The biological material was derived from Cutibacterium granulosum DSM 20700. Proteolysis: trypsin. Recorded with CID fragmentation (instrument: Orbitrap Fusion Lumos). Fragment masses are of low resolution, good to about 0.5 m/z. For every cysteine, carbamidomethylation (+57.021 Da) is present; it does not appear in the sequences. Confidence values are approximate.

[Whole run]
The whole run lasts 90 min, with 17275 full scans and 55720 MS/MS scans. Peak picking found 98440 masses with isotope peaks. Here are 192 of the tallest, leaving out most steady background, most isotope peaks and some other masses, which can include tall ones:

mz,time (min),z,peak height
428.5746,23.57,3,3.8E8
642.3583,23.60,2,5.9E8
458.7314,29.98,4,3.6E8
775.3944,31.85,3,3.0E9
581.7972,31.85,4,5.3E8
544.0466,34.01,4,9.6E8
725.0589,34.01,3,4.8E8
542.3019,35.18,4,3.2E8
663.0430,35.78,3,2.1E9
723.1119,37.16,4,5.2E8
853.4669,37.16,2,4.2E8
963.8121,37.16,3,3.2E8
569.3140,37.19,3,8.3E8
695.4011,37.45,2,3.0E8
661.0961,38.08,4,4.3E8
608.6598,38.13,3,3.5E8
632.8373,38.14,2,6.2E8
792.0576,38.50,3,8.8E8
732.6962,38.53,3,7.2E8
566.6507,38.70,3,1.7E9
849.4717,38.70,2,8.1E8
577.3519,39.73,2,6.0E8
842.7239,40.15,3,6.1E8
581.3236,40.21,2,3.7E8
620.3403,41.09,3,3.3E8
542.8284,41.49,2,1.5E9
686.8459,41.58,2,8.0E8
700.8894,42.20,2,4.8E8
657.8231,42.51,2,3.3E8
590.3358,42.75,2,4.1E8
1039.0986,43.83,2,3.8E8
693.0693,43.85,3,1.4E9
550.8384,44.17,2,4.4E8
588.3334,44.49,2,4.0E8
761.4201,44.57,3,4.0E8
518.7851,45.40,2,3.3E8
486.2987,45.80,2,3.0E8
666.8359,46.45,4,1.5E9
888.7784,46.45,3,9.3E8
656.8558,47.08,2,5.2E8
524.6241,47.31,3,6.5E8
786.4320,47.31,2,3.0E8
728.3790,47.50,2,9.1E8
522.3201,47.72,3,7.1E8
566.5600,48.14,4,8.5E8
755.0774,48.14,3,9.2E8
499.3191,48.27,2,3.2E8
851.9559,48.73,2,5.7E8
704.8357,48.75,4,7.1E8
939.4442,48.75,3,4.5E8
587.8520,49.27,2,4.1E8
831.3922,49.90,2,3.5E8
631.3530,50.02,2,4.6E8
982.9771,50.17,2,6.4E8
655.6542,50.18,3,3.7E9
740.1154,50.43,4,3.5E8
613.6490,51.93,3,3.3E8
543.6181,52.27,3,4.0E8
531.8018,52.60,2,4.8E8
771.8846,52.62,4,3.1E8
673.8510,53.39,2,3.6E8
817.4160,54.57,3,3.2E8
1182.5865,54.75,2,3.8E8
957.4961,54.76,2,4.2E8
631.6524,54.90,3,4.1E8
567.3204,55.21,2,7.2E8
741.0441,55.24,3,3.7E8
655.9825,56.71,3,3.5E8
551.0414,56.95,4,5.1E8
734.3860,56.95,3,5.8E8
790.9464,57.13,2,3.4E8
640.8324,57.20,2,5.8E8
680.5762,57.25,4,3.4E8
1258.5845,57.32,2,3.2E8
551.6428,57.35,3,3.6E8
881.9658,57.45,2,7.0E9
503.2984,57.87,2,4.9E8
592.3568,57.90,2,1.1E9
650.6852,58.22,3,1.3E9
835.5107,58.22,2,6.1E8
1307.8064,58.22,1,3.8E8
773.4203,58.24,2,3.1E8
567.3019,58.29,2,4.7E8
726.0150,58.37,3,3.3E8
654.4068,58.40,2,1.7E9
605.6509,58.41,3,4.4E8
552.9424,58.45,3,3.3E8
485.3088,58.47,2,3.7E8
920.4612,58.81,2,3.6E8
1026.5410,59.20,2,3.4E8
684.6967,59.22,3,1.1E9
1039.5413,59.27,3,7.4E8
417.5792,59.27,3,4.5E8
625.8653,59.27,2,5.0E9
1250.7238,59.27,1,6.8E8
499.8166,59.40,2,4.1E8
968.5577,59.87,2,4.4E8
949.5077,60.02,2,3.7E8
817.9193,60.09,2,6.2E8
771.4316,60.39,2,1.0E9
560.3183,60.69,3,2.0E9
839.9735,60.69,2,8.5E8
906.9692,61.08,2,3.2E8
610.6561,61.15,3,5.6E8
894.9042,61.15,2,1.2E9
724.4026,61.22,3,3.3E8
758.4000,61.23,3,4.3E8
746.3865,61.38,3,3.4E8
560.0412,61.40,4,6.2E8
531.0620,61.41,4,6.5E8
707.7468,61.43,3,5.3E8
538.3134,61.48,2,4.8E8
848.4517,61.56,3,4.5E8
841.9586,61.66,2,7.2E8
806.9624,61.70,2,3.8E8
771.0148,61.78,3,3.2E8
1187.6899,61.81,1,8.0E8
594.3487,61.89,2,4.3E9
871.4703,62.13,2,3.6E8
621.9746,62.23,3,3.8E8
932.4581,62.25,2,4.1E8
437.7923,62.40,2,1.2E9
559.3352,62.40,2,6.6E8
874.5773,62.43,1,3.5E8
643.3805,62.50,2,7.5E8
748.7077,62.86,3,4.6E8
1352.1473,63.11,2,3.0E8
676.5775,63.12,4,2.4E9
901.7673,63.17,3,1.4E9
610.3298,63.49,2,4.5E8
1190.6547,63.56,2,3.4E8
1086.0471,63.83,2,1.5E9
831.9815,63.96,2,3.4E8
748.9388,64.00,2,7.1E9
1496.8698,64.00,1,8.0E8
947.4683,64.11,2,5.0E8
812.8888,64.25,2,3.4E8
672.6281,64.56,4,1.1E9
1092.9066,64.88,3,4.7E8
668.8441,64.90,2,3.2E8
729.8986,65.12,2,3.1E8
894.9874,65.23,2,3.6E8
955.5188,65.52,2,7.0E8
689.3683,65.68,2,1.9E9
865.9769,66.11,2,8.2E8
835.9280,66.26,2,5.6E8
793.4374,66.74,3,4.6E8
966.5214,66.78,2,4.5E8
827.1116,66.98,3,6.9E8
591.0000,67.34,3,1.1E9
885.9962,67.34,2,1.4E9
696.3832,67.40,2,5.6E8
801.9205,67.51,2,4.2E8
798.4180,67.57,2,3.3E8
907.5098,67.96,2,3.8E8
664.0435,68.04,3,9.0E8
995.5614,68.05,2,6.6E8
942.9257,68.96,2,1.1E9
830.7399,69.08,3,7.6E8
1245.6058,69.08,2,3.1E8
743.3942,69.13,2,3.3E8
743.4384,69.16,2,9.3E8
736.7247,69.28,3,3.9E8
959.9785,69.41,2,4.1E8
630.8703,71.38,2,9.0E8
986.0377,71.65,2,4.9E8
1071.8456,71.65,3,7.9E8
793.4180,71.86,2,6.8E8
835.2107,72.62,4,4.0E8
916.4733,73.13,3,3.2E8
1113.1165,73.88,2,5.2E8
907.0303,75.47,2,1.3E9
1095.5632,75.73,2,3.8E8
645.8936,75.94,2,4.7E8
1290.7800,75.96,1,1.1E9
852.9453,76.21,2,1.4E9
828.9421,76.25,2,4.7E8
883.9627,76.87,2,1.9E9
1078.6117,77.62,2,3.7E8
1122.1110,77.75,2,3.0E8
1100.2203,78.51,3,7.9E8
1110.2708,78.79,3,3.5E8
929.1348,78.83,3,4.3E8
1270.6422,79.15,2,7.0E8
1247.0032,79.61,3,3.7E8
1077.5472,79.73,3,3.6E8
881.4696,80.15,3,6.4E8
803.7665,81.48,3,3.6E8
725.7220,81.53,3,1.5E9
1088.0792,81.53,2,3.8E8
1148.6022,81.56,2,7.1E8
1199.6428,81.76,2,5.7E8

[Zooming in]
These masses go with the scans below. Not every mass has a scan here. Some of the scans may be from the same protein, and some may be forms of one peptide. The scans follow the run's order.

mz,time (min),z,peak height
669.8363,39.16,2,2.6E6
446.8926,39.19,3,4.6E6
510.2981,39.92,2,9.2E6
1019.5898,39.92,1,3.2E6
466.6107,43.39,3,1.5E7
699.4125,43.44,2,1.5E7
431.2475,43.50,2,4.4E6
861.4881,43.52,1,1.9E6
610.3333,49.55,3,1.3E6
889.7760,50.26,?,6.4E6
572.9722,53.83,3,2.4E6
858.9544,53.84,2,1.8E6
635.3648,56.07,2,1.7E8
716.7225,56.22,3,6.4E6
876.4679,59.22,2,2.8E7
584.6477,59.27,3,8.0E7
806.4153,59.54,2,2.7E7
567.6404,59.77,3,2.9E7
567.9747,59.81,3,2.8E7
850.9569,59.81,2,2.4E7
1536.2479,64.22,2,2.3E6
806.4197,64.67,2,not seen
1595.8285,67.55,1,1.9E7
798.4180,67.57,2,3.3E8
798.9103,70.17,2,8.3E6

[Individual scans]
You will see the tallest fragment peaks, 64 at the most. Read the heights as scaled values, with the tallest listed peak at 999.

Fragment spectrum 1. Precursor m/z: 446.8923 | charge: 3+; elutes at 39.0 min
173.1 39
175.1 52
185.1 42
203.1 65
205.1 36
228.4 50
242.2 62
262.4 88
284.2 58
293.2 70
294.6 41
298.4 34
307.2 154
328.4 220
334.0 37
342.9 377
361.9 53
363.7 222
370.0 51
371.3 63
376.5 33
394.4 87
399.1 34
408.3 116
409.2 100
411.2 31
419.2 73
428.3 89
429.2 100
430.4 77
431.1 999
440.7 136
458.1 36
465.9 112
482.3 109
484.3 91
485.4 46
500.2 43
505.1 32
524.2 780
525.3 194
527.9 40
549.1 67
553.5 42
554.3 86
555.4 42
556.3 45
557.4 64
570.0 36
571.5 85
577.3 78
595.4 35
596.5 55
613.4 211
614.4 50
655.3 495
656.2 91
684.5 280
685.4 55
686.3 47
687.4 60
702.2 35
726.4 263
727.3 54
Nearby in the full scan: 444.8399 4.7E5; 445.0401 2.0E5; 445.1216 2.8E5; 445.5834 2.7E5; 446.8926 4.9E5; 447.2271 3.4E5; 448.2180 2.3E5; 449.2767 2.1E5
Suggested sequence: LKELEAMDFDK, 0.99
Explained peaks: 409.2 y3, 524.2 y4, 655.3 y5, 328.4 y5^2, 726.4 y6, 363.7 y6^2, 428.3 y7^2, 242.2 b2, 371.3 b3, 484.3 b4, 307.2 b5^2, 684.5 b6, 342.9 b6^2, 408.3 b7^2, 465.9 b8^2, 595.4 b5-H2O, 613.4 b5 or y10^2, 525.3 y4+i, 656.2 y5+i, 685.4 b6+i, 727.3 y6+i

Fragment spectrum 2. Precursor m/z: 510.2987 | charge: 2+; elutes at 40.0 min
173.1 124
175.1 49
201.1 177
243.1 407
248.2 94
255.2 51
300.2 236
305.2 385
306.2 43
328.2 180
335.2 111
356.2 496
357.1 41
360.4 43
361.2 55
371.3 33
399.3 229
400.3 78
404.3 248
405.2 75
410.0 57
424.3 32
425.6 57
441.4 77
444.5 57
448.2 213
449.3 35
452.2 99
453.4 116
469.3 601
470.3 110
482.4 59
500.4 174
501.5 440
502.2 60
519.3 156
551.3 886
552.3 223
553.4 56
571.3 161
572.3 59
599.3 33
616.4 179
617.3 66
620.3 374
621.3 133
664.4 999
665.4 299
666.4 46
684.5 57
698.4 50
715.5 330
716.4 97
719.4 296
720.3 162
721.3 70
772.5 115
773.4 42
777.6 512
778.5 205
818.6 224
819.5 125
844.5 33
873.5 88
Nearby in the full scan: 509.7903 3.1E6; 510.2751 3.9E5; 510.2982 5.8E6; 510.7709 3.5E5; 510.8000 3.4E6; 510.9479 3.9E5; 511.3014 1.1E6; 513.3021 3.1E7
Suggested sequence: GGQILFVGTK, 0.99
Explained peaks: 248.2 y2, 305.2 y3, 404.3 y4, 551.3 y5, 664.4 y6, 777.6 y7, 453.4 y8^2, 243.1 b3, 356.2 b4, 469.3 b5, 616.4 b6, 715.5 b7, 772.5 b8, 873.5 b9, 452.2 b5-NH3, 599.3 b6-NH3, 698.4 b7-NH3, 328.2 a4, 441.4 a5, 501.5 precursor-H2O^2, 357.1 b4+i, 405.2 y4+i, 470.3 b5+i, 552.3 y5+i, 617.3 b6+i, 665.4 y6+i, 716.4 b7+i, 773.4 b8+i, 778.5 y7+i

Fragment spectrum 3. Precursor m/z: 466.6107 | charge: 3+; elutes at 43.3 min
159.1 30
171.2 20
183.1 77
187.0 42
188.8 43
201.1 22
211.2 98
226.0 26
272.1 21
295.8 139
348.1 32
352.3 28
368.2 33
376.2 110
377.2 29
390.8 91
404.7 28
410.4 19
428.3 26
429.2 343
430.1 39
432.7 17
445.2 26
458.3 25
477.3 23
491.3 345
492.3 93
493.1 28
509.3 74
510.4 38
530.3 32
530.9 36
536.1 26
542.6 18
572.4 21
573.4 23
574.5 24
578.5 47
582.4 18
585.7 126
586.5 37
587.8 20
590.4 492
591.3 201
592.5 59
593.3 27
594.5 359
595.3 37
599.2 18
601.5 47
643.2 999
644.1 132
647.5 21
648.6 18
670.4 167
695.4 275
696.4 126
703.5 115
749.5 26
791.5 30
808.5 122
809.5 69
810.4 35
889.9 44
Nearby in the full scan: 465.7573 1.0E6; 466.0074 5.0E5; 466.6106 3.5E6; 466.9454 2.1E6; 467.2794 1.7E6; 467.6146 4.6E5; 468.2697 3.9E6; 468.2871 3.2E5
Suggested sequence: LPQAVWIVDTKK, 0.99
Explained peaks: 376.2 y3, 491.3 y4, 590.4 y5, 295.8 y5^2, 703.5 y6, 352.3 y6^2, 594.5 y10^2, 643.2 y11^2, 429.2 y11^3, 211.2 b2, 509.3 b5, 695.4 b6, 808.5 b7, 572.4 y5-H2O, 791.5 b7-NH3, 159.1 W immonium, 377.2 y3+i, 591.3 y5+i, 696.4 b6+i, 809.5 b7+i

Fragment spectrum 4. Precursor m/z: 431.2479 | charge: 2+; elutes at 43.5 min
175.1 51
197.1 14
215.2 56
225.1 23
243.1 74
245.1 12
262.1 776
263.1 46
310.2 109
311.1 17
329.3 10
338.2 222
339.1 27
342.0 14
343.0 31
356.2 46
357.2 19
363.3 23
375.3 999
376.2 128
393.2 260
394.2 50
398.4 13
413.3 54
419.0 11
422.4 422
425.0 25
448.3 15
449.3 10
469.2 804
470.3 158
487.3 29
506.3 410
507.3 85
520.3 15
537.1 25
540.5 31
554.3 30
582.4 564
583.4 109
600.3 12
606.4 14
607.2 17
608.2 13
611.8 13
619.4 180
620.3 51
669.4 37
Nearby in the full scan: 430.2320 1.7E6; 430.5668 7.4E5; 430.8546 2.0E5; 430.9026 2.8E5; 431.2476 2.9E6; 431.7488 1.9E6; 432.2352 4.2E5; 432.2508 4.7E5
Suggested sequence: ELLMLSR, 0.85
Explained peaks: 175.1 y1, 262.1 y2, 375.3 y3, 506.3 y4, 619.4 y5, 310.2 y5^2, 243.1 b2, 356.2 b3, 487.3 b4, 225.1 b2-H2O, 338.2 b3-H2O, 469.2 b4-H2O, 582.4 b5-H2O, 669.4 b6-H2O, 215.2 a2, 422.4 precursor-H2O^2, 376.2 y3+i, 470.3 b4-H2O+i, 507.3 y4+i, 583.4 b5-H2O+i, 620.3 y5+i

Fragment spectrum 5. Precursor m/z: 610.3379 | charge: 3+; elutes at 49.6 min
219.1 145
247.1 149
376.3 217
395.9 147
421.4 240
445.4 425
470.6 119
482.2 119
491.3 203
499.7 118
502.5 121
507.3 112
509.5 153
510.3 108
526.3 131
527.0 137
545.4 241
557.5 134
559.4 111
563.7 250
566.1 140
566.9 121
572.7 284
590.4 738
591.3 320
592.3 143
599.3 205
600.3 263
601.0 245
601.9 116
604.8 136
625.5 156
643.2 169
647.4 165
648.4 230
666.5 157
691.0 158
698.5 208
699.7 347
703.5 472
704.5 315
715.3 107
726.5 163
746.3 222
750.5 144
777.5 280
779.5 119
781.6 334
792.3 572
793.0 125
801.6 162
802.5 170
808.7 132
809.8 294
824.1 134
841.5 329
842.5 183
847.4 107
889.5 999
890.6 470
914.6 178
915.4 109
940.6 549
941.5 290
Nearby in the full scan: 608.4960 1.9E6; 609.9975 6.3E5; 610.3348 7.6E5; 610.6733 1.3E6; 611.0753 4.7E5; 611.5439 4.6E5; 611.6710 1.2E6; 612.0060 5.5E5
Against scan 3, this peptide measures about 431.18 Da heavier. Shared peaks include scan 3's y3, y4, y5, y6 and y11^2. Moved by the same mass: that scan's b5 to 940.6 (b9 here).
Suggested sequence: DMGKLPQAVWIVDTKK, 0.99
Explained peaks: 376.3 y3, 491.3 y4, 590.4 y5, 703.5 y6, 889.5 y7, 445.4 y7^2, 643.2 y11^2, 699.7 y12^2, 792.3 y14^2, 247.1 b2, 841.5 b8, 421.4 b8^2, 940.6 b9, 563.7 b10^2, 591.3 y5+i, 842.5 b8+i, 890.6 y7+i, 941.5 b9+i

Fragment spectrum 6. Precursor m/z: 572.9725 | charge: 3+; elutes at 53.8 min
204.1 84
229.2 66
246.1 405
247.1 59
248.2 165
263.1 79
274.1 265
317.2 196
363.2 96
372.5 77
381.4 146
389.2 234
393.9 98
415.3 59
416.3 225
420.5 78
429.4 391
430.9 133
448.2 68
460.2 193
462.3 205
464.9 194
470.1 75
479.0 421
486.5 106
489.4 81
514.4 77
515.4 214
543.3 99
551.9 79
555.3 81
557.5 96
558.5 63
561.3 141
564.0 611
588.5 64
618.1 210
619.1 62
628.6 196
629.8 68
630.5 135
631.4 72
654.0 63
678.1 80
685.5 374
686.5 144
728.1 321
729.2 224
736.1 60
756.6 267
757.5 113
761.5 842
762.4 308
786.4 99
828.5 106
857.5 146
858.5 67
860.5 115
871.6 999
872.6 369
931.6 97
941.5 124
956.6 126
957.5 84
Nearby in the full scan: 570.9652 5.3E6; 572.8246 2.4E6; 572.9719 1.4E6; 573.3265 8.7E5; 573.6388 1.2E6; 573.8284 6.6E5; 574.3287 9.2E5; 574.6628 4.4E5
Suggested sequence: DM(ox)GKLPQAVWIVDTK, 0.99
Explained peaks: 248.2 y2, 363.2 y3, 462.3 y4, 761.5 y6, 381.4 y6^2, 860.5 y7, 430.9 y7^2, 931.6 y8, 728.1 y13^2, 263.1 b2, 448.2 b4, 561.3 b5, 786.4 b7, 393.9 b7^2, 857.5 b8, 429.4 b8^2, 956.6 b9, 479.0 b9^2, 628.6 b11^2, 678.1 b12^2, 543.3 b5-H2O, 762.4 y6+i, 858.5 b8+i, 957.5 b9+i

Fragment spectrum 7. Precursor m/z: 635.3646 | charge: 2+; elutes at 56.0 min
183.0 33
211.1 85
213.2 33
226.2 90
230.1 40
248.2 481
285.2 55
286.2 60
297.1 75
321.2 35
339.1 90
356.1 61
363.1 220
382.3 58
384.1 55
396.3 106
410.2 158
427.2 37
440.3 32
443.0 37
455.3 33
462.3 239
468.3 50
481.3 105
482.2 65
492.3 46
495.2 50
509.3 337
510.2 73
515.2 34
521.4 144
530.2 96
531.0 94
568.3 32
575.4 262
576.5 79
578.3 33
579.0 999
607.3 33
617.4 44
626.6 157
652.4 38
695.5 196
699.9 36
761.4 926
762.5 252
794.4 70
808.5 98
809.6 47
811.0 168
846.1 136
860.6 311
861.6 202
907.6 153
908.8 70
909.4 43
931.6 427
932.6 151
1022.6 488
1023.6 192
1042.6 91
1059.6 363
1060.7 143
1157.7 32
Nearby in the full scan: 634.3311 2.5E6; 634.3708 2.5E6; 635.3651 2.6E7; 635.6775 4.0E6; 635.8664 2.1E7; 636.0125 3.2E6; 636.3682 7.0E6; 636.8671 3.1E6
Compared with scan 3, this peptide measures about 128.10 Da lighter. Shared peaks include that scan's b2, b5, b6 and b7. Shifted by that mass, divided by the ion's charge: scan 3's y3 to 248.2 (y2 here), y4 to 363.1 (y3 here), y5 to 462.3 (y4 here), y6 to 575.4 (y5 here), y10^2 to 530.2 (y9^2 here).
Suggested sequence: LPQAVWIVDTK, 0.99
Explained peaks: 248.2 y2, 363.1 y3, 462.3 y4, 575.4 y5, 761.4 y6, 860.6 y7, 931.6 y8, 1059.6 y9, 530.2 y9^2, 579.0 y10^2, 211.1 b2, 339.1 b3, 410.2 b4, 509.3 b5, 695.5 b6, 808.5 b7, 907.6 b8, 1022.6 b9, 1042.6 y9-NH3, 521.4 y9-H2O^2, 321.2 b3-H2O, 492.3 b5-NH3, 382.3 a4, 481.3 a5, 626.6 precursor-H2O^2, 510.2 b5+i, 576.5 y5+i, 762.5 y6+i, 809.6 b7+i, 861.6 y7+i, 908.8 b8+i, 932.6 y8+i, 1023.6 b9+i, 1060.7 y9+i

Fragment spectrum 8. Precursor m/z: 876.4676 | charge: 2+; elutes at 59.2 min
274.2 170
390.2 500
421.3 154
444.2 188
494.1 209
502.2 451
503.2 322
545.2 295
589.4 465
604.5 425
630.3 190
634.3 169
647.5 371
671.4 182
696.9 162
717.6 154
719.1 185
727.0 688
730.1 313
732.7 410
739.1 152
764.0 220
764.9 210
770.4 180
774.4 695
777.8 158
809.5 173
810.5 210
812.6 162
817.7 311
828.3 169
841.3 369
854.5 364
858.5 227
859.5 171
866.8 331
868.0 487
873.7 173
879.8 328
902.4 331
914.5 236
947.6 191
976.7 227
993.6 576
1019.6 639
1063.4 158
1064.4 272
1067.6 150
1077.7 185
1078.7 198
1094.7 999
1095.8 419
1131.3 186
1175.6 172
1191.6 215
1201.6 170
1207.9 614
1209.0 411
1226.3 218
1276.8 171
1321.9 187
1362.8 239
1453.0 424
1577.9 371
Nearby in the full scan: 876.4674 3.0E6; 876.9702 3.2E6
Suggested sequence: WLGGMLTNFQTISKR, 0.99
Explained peaks: 390.2 y3, 604.5 y5, 732.7 y6, 879.8 y7, 993.6 y8, 1094.7 y9, 1207.9 y10, 1453.0 y13, 727.0 y13^2, 545.2 b5, 873.7 b8, 1362.8 b12, 1577.9 b14, 1077.7 y9-NH3, 630.3 a6, 868.0 precursor-H2O^2, 1095.8 y9+i, 1209.0 y10+i

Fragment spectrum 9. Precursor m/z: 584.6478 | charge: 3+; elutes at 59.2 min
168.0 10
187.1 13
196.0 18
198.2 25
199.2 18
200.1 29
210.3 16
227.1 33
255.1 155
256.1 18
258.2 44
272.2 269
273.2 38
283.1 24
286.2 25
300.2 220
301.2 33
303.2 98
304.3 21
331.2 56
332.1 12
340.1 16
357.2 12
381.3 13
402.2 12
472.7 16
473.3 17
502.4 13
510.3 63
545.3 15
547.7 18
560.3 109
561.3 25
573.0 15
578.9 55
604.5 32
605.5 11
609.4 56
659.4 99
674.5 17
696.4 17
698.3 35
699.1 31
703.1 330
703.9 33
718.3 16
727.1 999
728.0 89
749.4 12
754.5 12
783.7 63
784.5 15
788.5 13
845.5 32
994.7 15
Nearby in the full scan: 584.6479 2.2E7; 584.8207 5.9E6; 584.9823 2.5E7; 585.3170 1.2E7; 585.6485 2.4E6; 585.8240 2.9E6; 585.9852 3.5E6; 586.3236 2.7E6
Suggested sequence: WLGGMLTNFQTISKR, 0.99
Explained peaks: 303.2 y2, 698.3 y12^2, 727.1 y13^2, 783.7 y14^2, 300.2 b2, 286.2 y2-NH3, 272.2 a2, 578.9 precursor-H2O^3

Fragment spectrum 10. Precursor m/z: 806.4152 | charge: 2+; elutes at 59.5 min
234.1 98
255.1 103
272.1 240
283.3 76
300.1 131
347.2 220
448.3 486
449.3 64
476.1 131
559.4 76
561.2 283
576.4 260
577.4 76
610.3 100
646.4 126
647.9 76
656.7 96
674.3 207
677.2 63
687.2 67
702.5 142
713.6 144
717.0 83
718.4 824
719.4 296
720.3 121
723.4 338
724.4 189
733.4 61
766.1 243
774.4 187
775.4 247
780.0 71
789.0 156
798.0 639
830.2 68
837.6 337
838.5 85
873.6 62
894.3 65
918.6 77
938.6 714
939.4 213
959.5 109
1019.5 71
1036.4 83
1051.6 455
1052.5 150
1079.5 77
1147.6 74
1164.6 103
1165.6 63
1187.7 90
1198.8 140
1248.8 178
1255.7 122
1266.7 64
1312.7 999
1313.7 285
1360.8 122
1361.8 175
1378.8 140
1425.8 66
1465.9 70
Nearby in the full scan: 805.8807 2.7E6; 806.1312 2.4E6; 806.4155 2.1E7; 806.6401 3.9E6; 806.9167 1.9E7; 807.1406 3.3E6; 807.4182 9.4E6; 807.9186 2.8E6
Suggested sequence: WLGGM(ox)LTNFQTISK, 0.99
Explained peaks: 234.1 y2, 347.2 y3, 448.3 y4, 576.4 y5, 723.4 y6, 837.6 y7, 938.6 y8, 1051.6 y9, 1198.8 y10, 1255.7 y11, 1312.7 y12, 1425.8 y13, 713.6 y13^2, 300.1 b2, 561.2 b5, 674.3 b6, 775.4 b7, 1036.4 b9, 1164.6 b10, 1378.8 b12, 1465.9 b13, 559.4 y5-NH3, 647.9 y12-H2O^2, 283.3 b2-NH3, 1019.5 b9-NH3, 1147.6 b10-NH3, 1361.8 b12-NH3, 272.1 a2, 646.4 a6, 449.3 y4+i, 577.4 y5+i, 724.4 y6+i, 838.5 y7+i, 939.4 y8+i, 1052.5 y9+i, 1165.6 b10+i, 1313.7 y12+i

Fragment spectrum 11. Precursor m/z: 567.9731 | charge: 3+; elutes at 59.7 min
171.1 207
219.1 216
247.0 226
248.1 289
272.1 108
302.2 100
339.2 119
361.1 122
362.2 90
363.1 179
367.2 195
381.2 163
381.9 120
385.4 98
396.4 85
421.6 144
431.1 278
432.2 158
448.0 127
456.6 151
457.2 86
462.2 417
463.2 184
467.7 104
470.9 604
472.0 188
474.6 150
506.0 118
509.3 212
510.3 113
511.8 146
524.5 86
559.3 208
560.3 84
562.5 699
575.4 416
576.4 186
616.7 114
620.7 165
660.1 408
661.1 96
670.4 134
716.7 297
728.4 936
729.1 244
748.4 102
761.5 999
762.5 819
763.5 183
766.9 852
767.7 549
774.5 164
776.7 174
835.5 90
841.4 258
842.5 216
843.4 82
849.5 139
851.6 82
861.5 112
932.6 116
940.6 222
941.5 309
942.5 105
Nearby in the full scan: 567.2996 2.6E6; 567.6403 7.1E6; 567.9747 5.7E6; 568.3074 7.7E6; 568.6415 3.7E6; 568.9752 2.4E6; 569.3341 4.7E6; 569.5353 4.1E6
Suggested sequence: DMGKLPQAVWIVDTK selected as M+1, 0.75; else DMGKLPQ(deam)AVWIVDTK, 0.20
The extra dalton could be deamidation or an isotope peak.
Explained peaks (top candidate): 248.1 y2, 363.1 y3, 462.2 y4, 575.4 y5, 761.5 y6, 431.1 y7^2, 728.4 y13^2, 247.0 b2, 841.4 b8, 421.6 b8^2, 940.6 b9, 470.9 b9^2, 620.7 b11^2, 219.1 a2, 576.4 y5+i

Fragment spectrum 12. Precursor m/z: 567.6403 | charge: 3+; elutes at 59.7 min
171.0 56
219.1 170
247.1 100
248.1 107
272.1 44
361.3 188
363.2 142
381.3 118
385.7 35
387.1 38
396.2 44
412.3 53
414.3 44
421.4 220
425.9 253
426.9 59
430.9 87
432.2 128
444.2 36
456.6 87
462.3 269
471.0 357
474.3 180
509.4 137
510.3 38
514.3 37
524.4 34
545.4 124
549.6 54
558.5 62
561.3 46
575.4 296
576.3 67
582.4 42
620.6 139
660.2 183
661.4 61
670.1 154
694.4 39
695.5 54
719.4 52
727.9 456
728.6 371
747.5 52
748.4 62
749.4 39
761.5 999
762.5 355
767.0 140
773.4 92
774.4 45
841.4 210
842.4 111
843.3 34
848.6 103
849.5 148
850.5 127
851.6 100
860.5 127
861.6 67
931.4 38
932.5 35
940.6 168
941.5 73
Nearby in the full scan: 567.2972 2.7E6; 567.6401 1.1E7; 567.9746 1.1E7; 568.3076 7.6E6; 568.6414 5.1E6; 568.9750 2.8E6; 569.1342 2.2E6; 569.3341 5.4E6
Relative to scan 6, the neutral mass is about 16.00 Da lighter. The peaks in common include that scan's y3, y4, y6, y6^2, y7, y7^2, y8 and y13^2. Shifted by that mass, divided by the ion's charge: that scan's b2 to 247.1, b4 to 432.2, b5 to 545.4, b7^2 to 385.7, b8 to 841.4.
Suggested sequence: DMGKLPQAVWIVDTK, 0.99
Explained peaks: 248.1 y2, 363.2 y3, 462.3 y4, 575.4 y5, 761.5 y6, 381.3 y6^2, 860.5 y7, 430.9 y7^2, 931.4 y8, 727.9 y13^2, 247.1 b2, 432.2 b4, 545.4 b5, 385.7 b7^2, 841.4 b8, 421.4 b8^2, 940.6 b9, 471.0 b9^2, 620.6 b11^2, 670.1 b12^2, 444.2 y4-H2O, 219.1 a2, 576.3 y5+i, 762.5 y6+i, 842.4 b8+i, 861.6 y7+i, 941.5 b9+i

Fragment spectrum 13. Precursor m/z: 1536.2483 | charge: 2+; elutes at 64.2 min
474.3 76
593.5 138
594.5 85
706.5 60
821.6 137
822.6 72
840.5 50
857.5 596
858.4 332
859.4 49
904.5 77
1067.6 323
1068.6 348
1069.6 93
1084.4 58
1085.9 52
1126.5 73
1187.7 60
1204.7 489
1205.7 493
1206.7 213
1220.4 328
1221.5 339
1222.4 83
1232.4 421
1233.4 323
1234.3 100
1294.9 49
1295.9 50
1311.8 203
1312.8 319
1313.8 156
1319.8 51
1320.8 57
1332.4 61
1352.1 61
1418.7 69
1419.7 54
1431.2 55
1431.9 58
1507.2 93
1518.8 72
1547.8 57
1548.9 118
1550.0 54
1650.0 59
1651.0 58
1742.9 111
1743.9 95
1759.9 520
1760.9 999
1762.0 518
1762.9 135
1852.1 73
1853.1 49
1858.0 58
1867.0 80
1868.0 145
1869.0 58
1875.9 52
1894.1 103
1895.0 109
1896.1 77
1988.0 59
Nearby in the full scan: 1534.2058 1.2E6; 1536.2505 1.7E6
Suggested sequence: IPVVAILDTNCDPDEVDHPIPGNDDAIR selected as M+1, 0.65; else IPVVAILDTN(deam)CDPDEVDHPIPGNDDAIR, 0.20
The extra dalton could be deamidation or an isotope peak.
Explained peaks (top candidate): 474.3 y4, 857.5 y8, 1067.6 y10, 1204.7 y11, 1319.8 y12, 1418.7 y13, 1547.8 y14, 1759.9 y16, 593.5 b6, 706.5 b7, 821.6 b8, 1311.8 b12, 1867.0 b17, 840.5 y8-NH3, 1187.7 y11-NH3, 1742.9 y16-NH3, 1858.0 y17-NH3, 904.5 b9-H2O, 822.6 b8+i, 858.4 y8+i, 1419.7 y13+i, 1743.9 y16-NH3+i

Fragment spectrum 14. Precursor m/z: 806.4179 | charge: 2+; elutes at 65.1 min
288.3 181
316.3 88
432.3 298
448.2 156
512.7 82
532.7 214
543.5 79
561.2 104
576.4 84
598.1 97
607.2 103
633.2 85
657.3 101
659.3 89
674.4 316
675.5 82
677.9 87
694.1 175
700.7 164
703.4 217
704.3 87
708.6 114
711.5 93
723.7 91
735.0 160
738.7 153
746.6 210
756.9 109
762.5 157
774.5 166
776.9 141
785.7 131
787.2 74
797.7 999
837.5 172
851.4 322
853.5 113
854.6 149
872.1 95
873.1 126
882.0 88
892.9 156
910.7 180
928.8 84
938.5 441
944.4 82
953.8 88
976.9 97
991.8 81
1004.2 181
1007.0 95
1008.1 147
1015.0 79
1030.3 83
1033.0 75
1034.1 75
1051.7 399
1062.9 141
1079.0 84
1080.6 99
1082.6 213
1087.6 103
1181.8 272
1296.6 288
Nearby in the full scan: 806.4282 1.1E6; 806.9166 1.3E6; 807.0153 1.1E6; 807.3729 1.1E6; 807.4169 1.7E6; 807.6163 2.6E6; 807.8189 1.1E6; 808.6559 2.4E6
The same precursor as scan 10, but 6 min later. A modification may sit on another residue here, which would move the fragments between the two sites. Recurring here: scan 10's b5, b6, y4, y5, y7, y8 and y9.
Suggested sequence: W(ox)LGGMLTNFQTISK, 0.55; else WLGGM(ox)LTNFQTISK, 0.45
The peaks do not settle the modification site.
Explained peaks (top candidate): 448.2 y4, 576.4 y5, 837.5 y7, 938.5 y8, 1051.7 y9, 1296.6 y12, 316.3 b2, 561.2 b5, 674.4 b6, 288.3 a2, 797.7 precursor-H2O^2, 675.5 b6+i

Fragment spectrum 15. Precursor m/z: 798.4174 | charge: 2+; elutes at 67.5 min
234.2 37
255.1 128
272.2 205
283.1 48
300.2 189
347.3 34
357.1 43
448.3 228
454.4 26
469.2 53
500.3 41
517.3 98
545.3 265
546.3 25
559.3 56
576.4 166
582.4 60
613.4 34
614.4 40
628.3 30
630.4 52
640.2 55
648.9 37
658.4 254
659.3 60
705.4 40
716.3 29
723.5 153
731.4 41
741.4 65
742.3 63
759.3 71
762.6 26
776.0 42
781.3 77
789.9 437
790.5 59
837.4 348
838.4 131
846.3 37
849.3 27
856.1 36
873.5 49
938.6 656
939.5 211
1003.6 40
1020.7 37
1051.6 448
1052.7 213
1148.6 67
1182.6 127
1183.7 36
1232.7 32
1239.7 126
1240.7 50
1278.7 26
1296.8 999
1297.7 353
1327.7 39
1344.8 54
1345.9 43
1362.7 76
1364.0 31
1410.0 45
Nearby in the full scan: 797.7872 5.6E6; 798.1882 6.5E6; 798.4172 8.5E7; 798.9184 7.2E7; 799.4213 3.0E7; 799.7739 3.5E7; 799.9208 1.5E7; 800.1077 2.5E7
Relative to scan 10, this peptide measures about 16.00 Da lighter. The peaks in common include scan 10's y2, y3, y4, y5, y6, y7, y8 and y9. Shifted by that mass: scan 10's b5 to 545.3, b6 to 658.4, b7 to 759.3, b10 to 1148.6, b12 to 1362.7.
Suggested sequence: WLGGMLTNFQTISK, 0.99
Explained peaks: 234.2 y2, 347.3 y3, 448.3 y4, 576.4 y5, 723.5 y6, 837.4 y7, 938.6 y8, 1051.6 y9, 1182.6 y10, 1239.7 y11, 1296.8 y12, 648.9 y12^2, 300.2 b2, 357.1 b3, 545.3 b5, 658.4 b6, 759.3 b7, 873.5 b8, 1148.6 b10, 1362.7 b12, 559.3 y5-NH3, 1278.7 y12-H2O, 741.4 b7-H2O, 1003.6 b9-NH3, 1232.7 b11-NH3, 1344.8 b12-H2O, 272.2 a2, 517.3 a5, 630.4 a6, 731.4 a7, 546.3 b5+i, 659.3 b6+i, 838.4 y7+i, 939.5 y8+i, 1052.7 y9+i, 1183.7 y10+i, 1240.7 y11+i, 1297.7 y12+i, 1345.9 b12-H2O+i

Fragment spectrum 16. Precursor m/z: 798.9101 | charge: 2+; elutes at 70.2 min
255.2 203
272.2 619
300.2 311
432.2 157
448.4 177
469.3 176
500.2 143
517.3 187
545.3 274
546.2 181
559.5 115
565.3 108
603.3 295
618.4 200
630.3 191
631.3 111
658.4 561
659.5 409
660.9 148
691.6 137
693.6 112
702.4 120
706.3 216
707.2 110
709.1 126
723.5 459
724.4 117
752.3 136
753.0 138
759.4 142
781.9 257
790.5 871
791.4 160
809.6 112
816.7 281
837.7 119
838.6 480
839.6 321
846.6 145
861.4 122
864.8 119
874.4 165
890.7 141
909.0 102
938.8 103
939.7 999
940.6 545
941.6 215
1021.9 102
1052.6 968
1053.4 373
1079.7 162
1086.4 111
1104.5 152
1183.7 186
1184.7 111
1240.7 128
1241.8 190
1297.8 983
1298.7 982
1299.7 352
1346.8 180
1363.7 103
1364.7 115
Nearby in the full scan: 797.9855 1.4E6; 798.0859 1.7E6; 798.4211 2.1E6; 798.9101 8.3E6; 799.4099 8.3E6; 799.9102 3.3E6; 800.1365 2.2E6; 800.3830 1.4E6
Relative to scan 15, the neutral mass is about 0.99 Da heavier. The peaks in common include scan 15's b2, b5, b6, b7, y4 and y6.
Suggested sequence: WLGGMLTN(deam)FQTISK, 0.95
Explained peaks: 448.4 y4, 723.5 y6, 838.6 y7, 939.7 y8, 1052.6 y9, 1183.7 y10, 1240.7 y11, 1297.8 y12, 300.2 b2, 545.3 b5, 658.4 b6, 759.4 b7, 874.4 b8, 1363.7 b12, 272.2 a2, 517.3 a5, 724.4 y6+i, 839.6 y7+i, 940.6 y8+i, 1053.4 y9+i, 1184.7 y10+i, 1298.7 y12+i

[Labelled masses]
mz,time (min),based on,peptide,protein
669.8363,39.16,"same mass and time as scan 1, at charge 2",LKELEAMDFDK,rpsB
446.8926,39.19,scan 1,LKELEAMDFDK,rpsB
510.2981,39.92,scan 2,GGQILFVGTK,rpsB
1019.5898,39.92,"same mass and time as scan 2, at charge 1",GGQILFVGTK,rpsB
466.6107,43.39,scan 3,LPQAVWIVDTKK,rpsB
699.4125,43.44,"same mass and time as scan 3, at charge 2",LPQAVWIVDTKK,rpsB
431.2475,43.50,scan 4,ELLMLSR,rpsB
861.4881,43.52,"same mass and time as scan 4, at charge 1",ELLMLSR,rpsB
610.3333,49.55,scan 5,DMGKLPQAVWIVDTKK,rpsB
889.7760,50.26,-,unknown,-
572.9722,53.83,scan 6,DM(ox)GKLPQAVWIVDTK,rpsB
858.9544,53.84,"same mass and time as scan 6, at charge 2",DM(ox)GKLPQAVWIVDTK,rpsB
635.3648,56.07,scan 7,LPQAVWIVDTK,rpsB
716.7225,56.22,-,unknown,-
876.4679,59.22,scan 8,WLGGMLTNFQTISKR,rpsB
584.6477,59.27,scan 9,WLGGMLTNFQTISKR,rpsB
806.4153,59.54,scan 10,WLGGM(ox)LTNFQTISK,rpsB
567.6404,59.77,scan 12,DMGKLPQAVWIVDTK,rpsB
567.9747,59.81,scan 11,DMGKLPQAVWIVDTK selected as M+1 (uncertain),rpsB
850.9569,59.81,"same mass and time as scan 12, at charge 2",DMGKLPQAVWIVDTK,rpsB
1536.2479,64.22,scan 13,IPVVAILDTNCDPDEVDHPIPGNDDAIR selected as M+1 (uncertain),rpsB
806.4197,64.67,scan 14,W(ox)LGGMLTNFQTISK (site uncertain),rpsB
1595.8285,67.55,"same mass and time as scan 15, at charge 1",WLGGMLTNFQTISK,rpsB
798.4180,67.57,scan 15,WLGGMLTNFQTISK,rpsB
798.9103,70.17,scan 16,WLGGMLTN(deam)FQTISK,rpsB

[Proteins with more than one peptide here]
- Scans 1, 2, 3, 4, 5, 6, 7, 8, 9, 10, 11, 12, 13, 14, 15 and 16: 10 peptides of Small ribosomal subunit protein uS2 (rpsB, U1FGR2). These scans cover residues 64-73, 96-110, 114-124, 134-140, 154-169 and 182-209 of its 308 residues.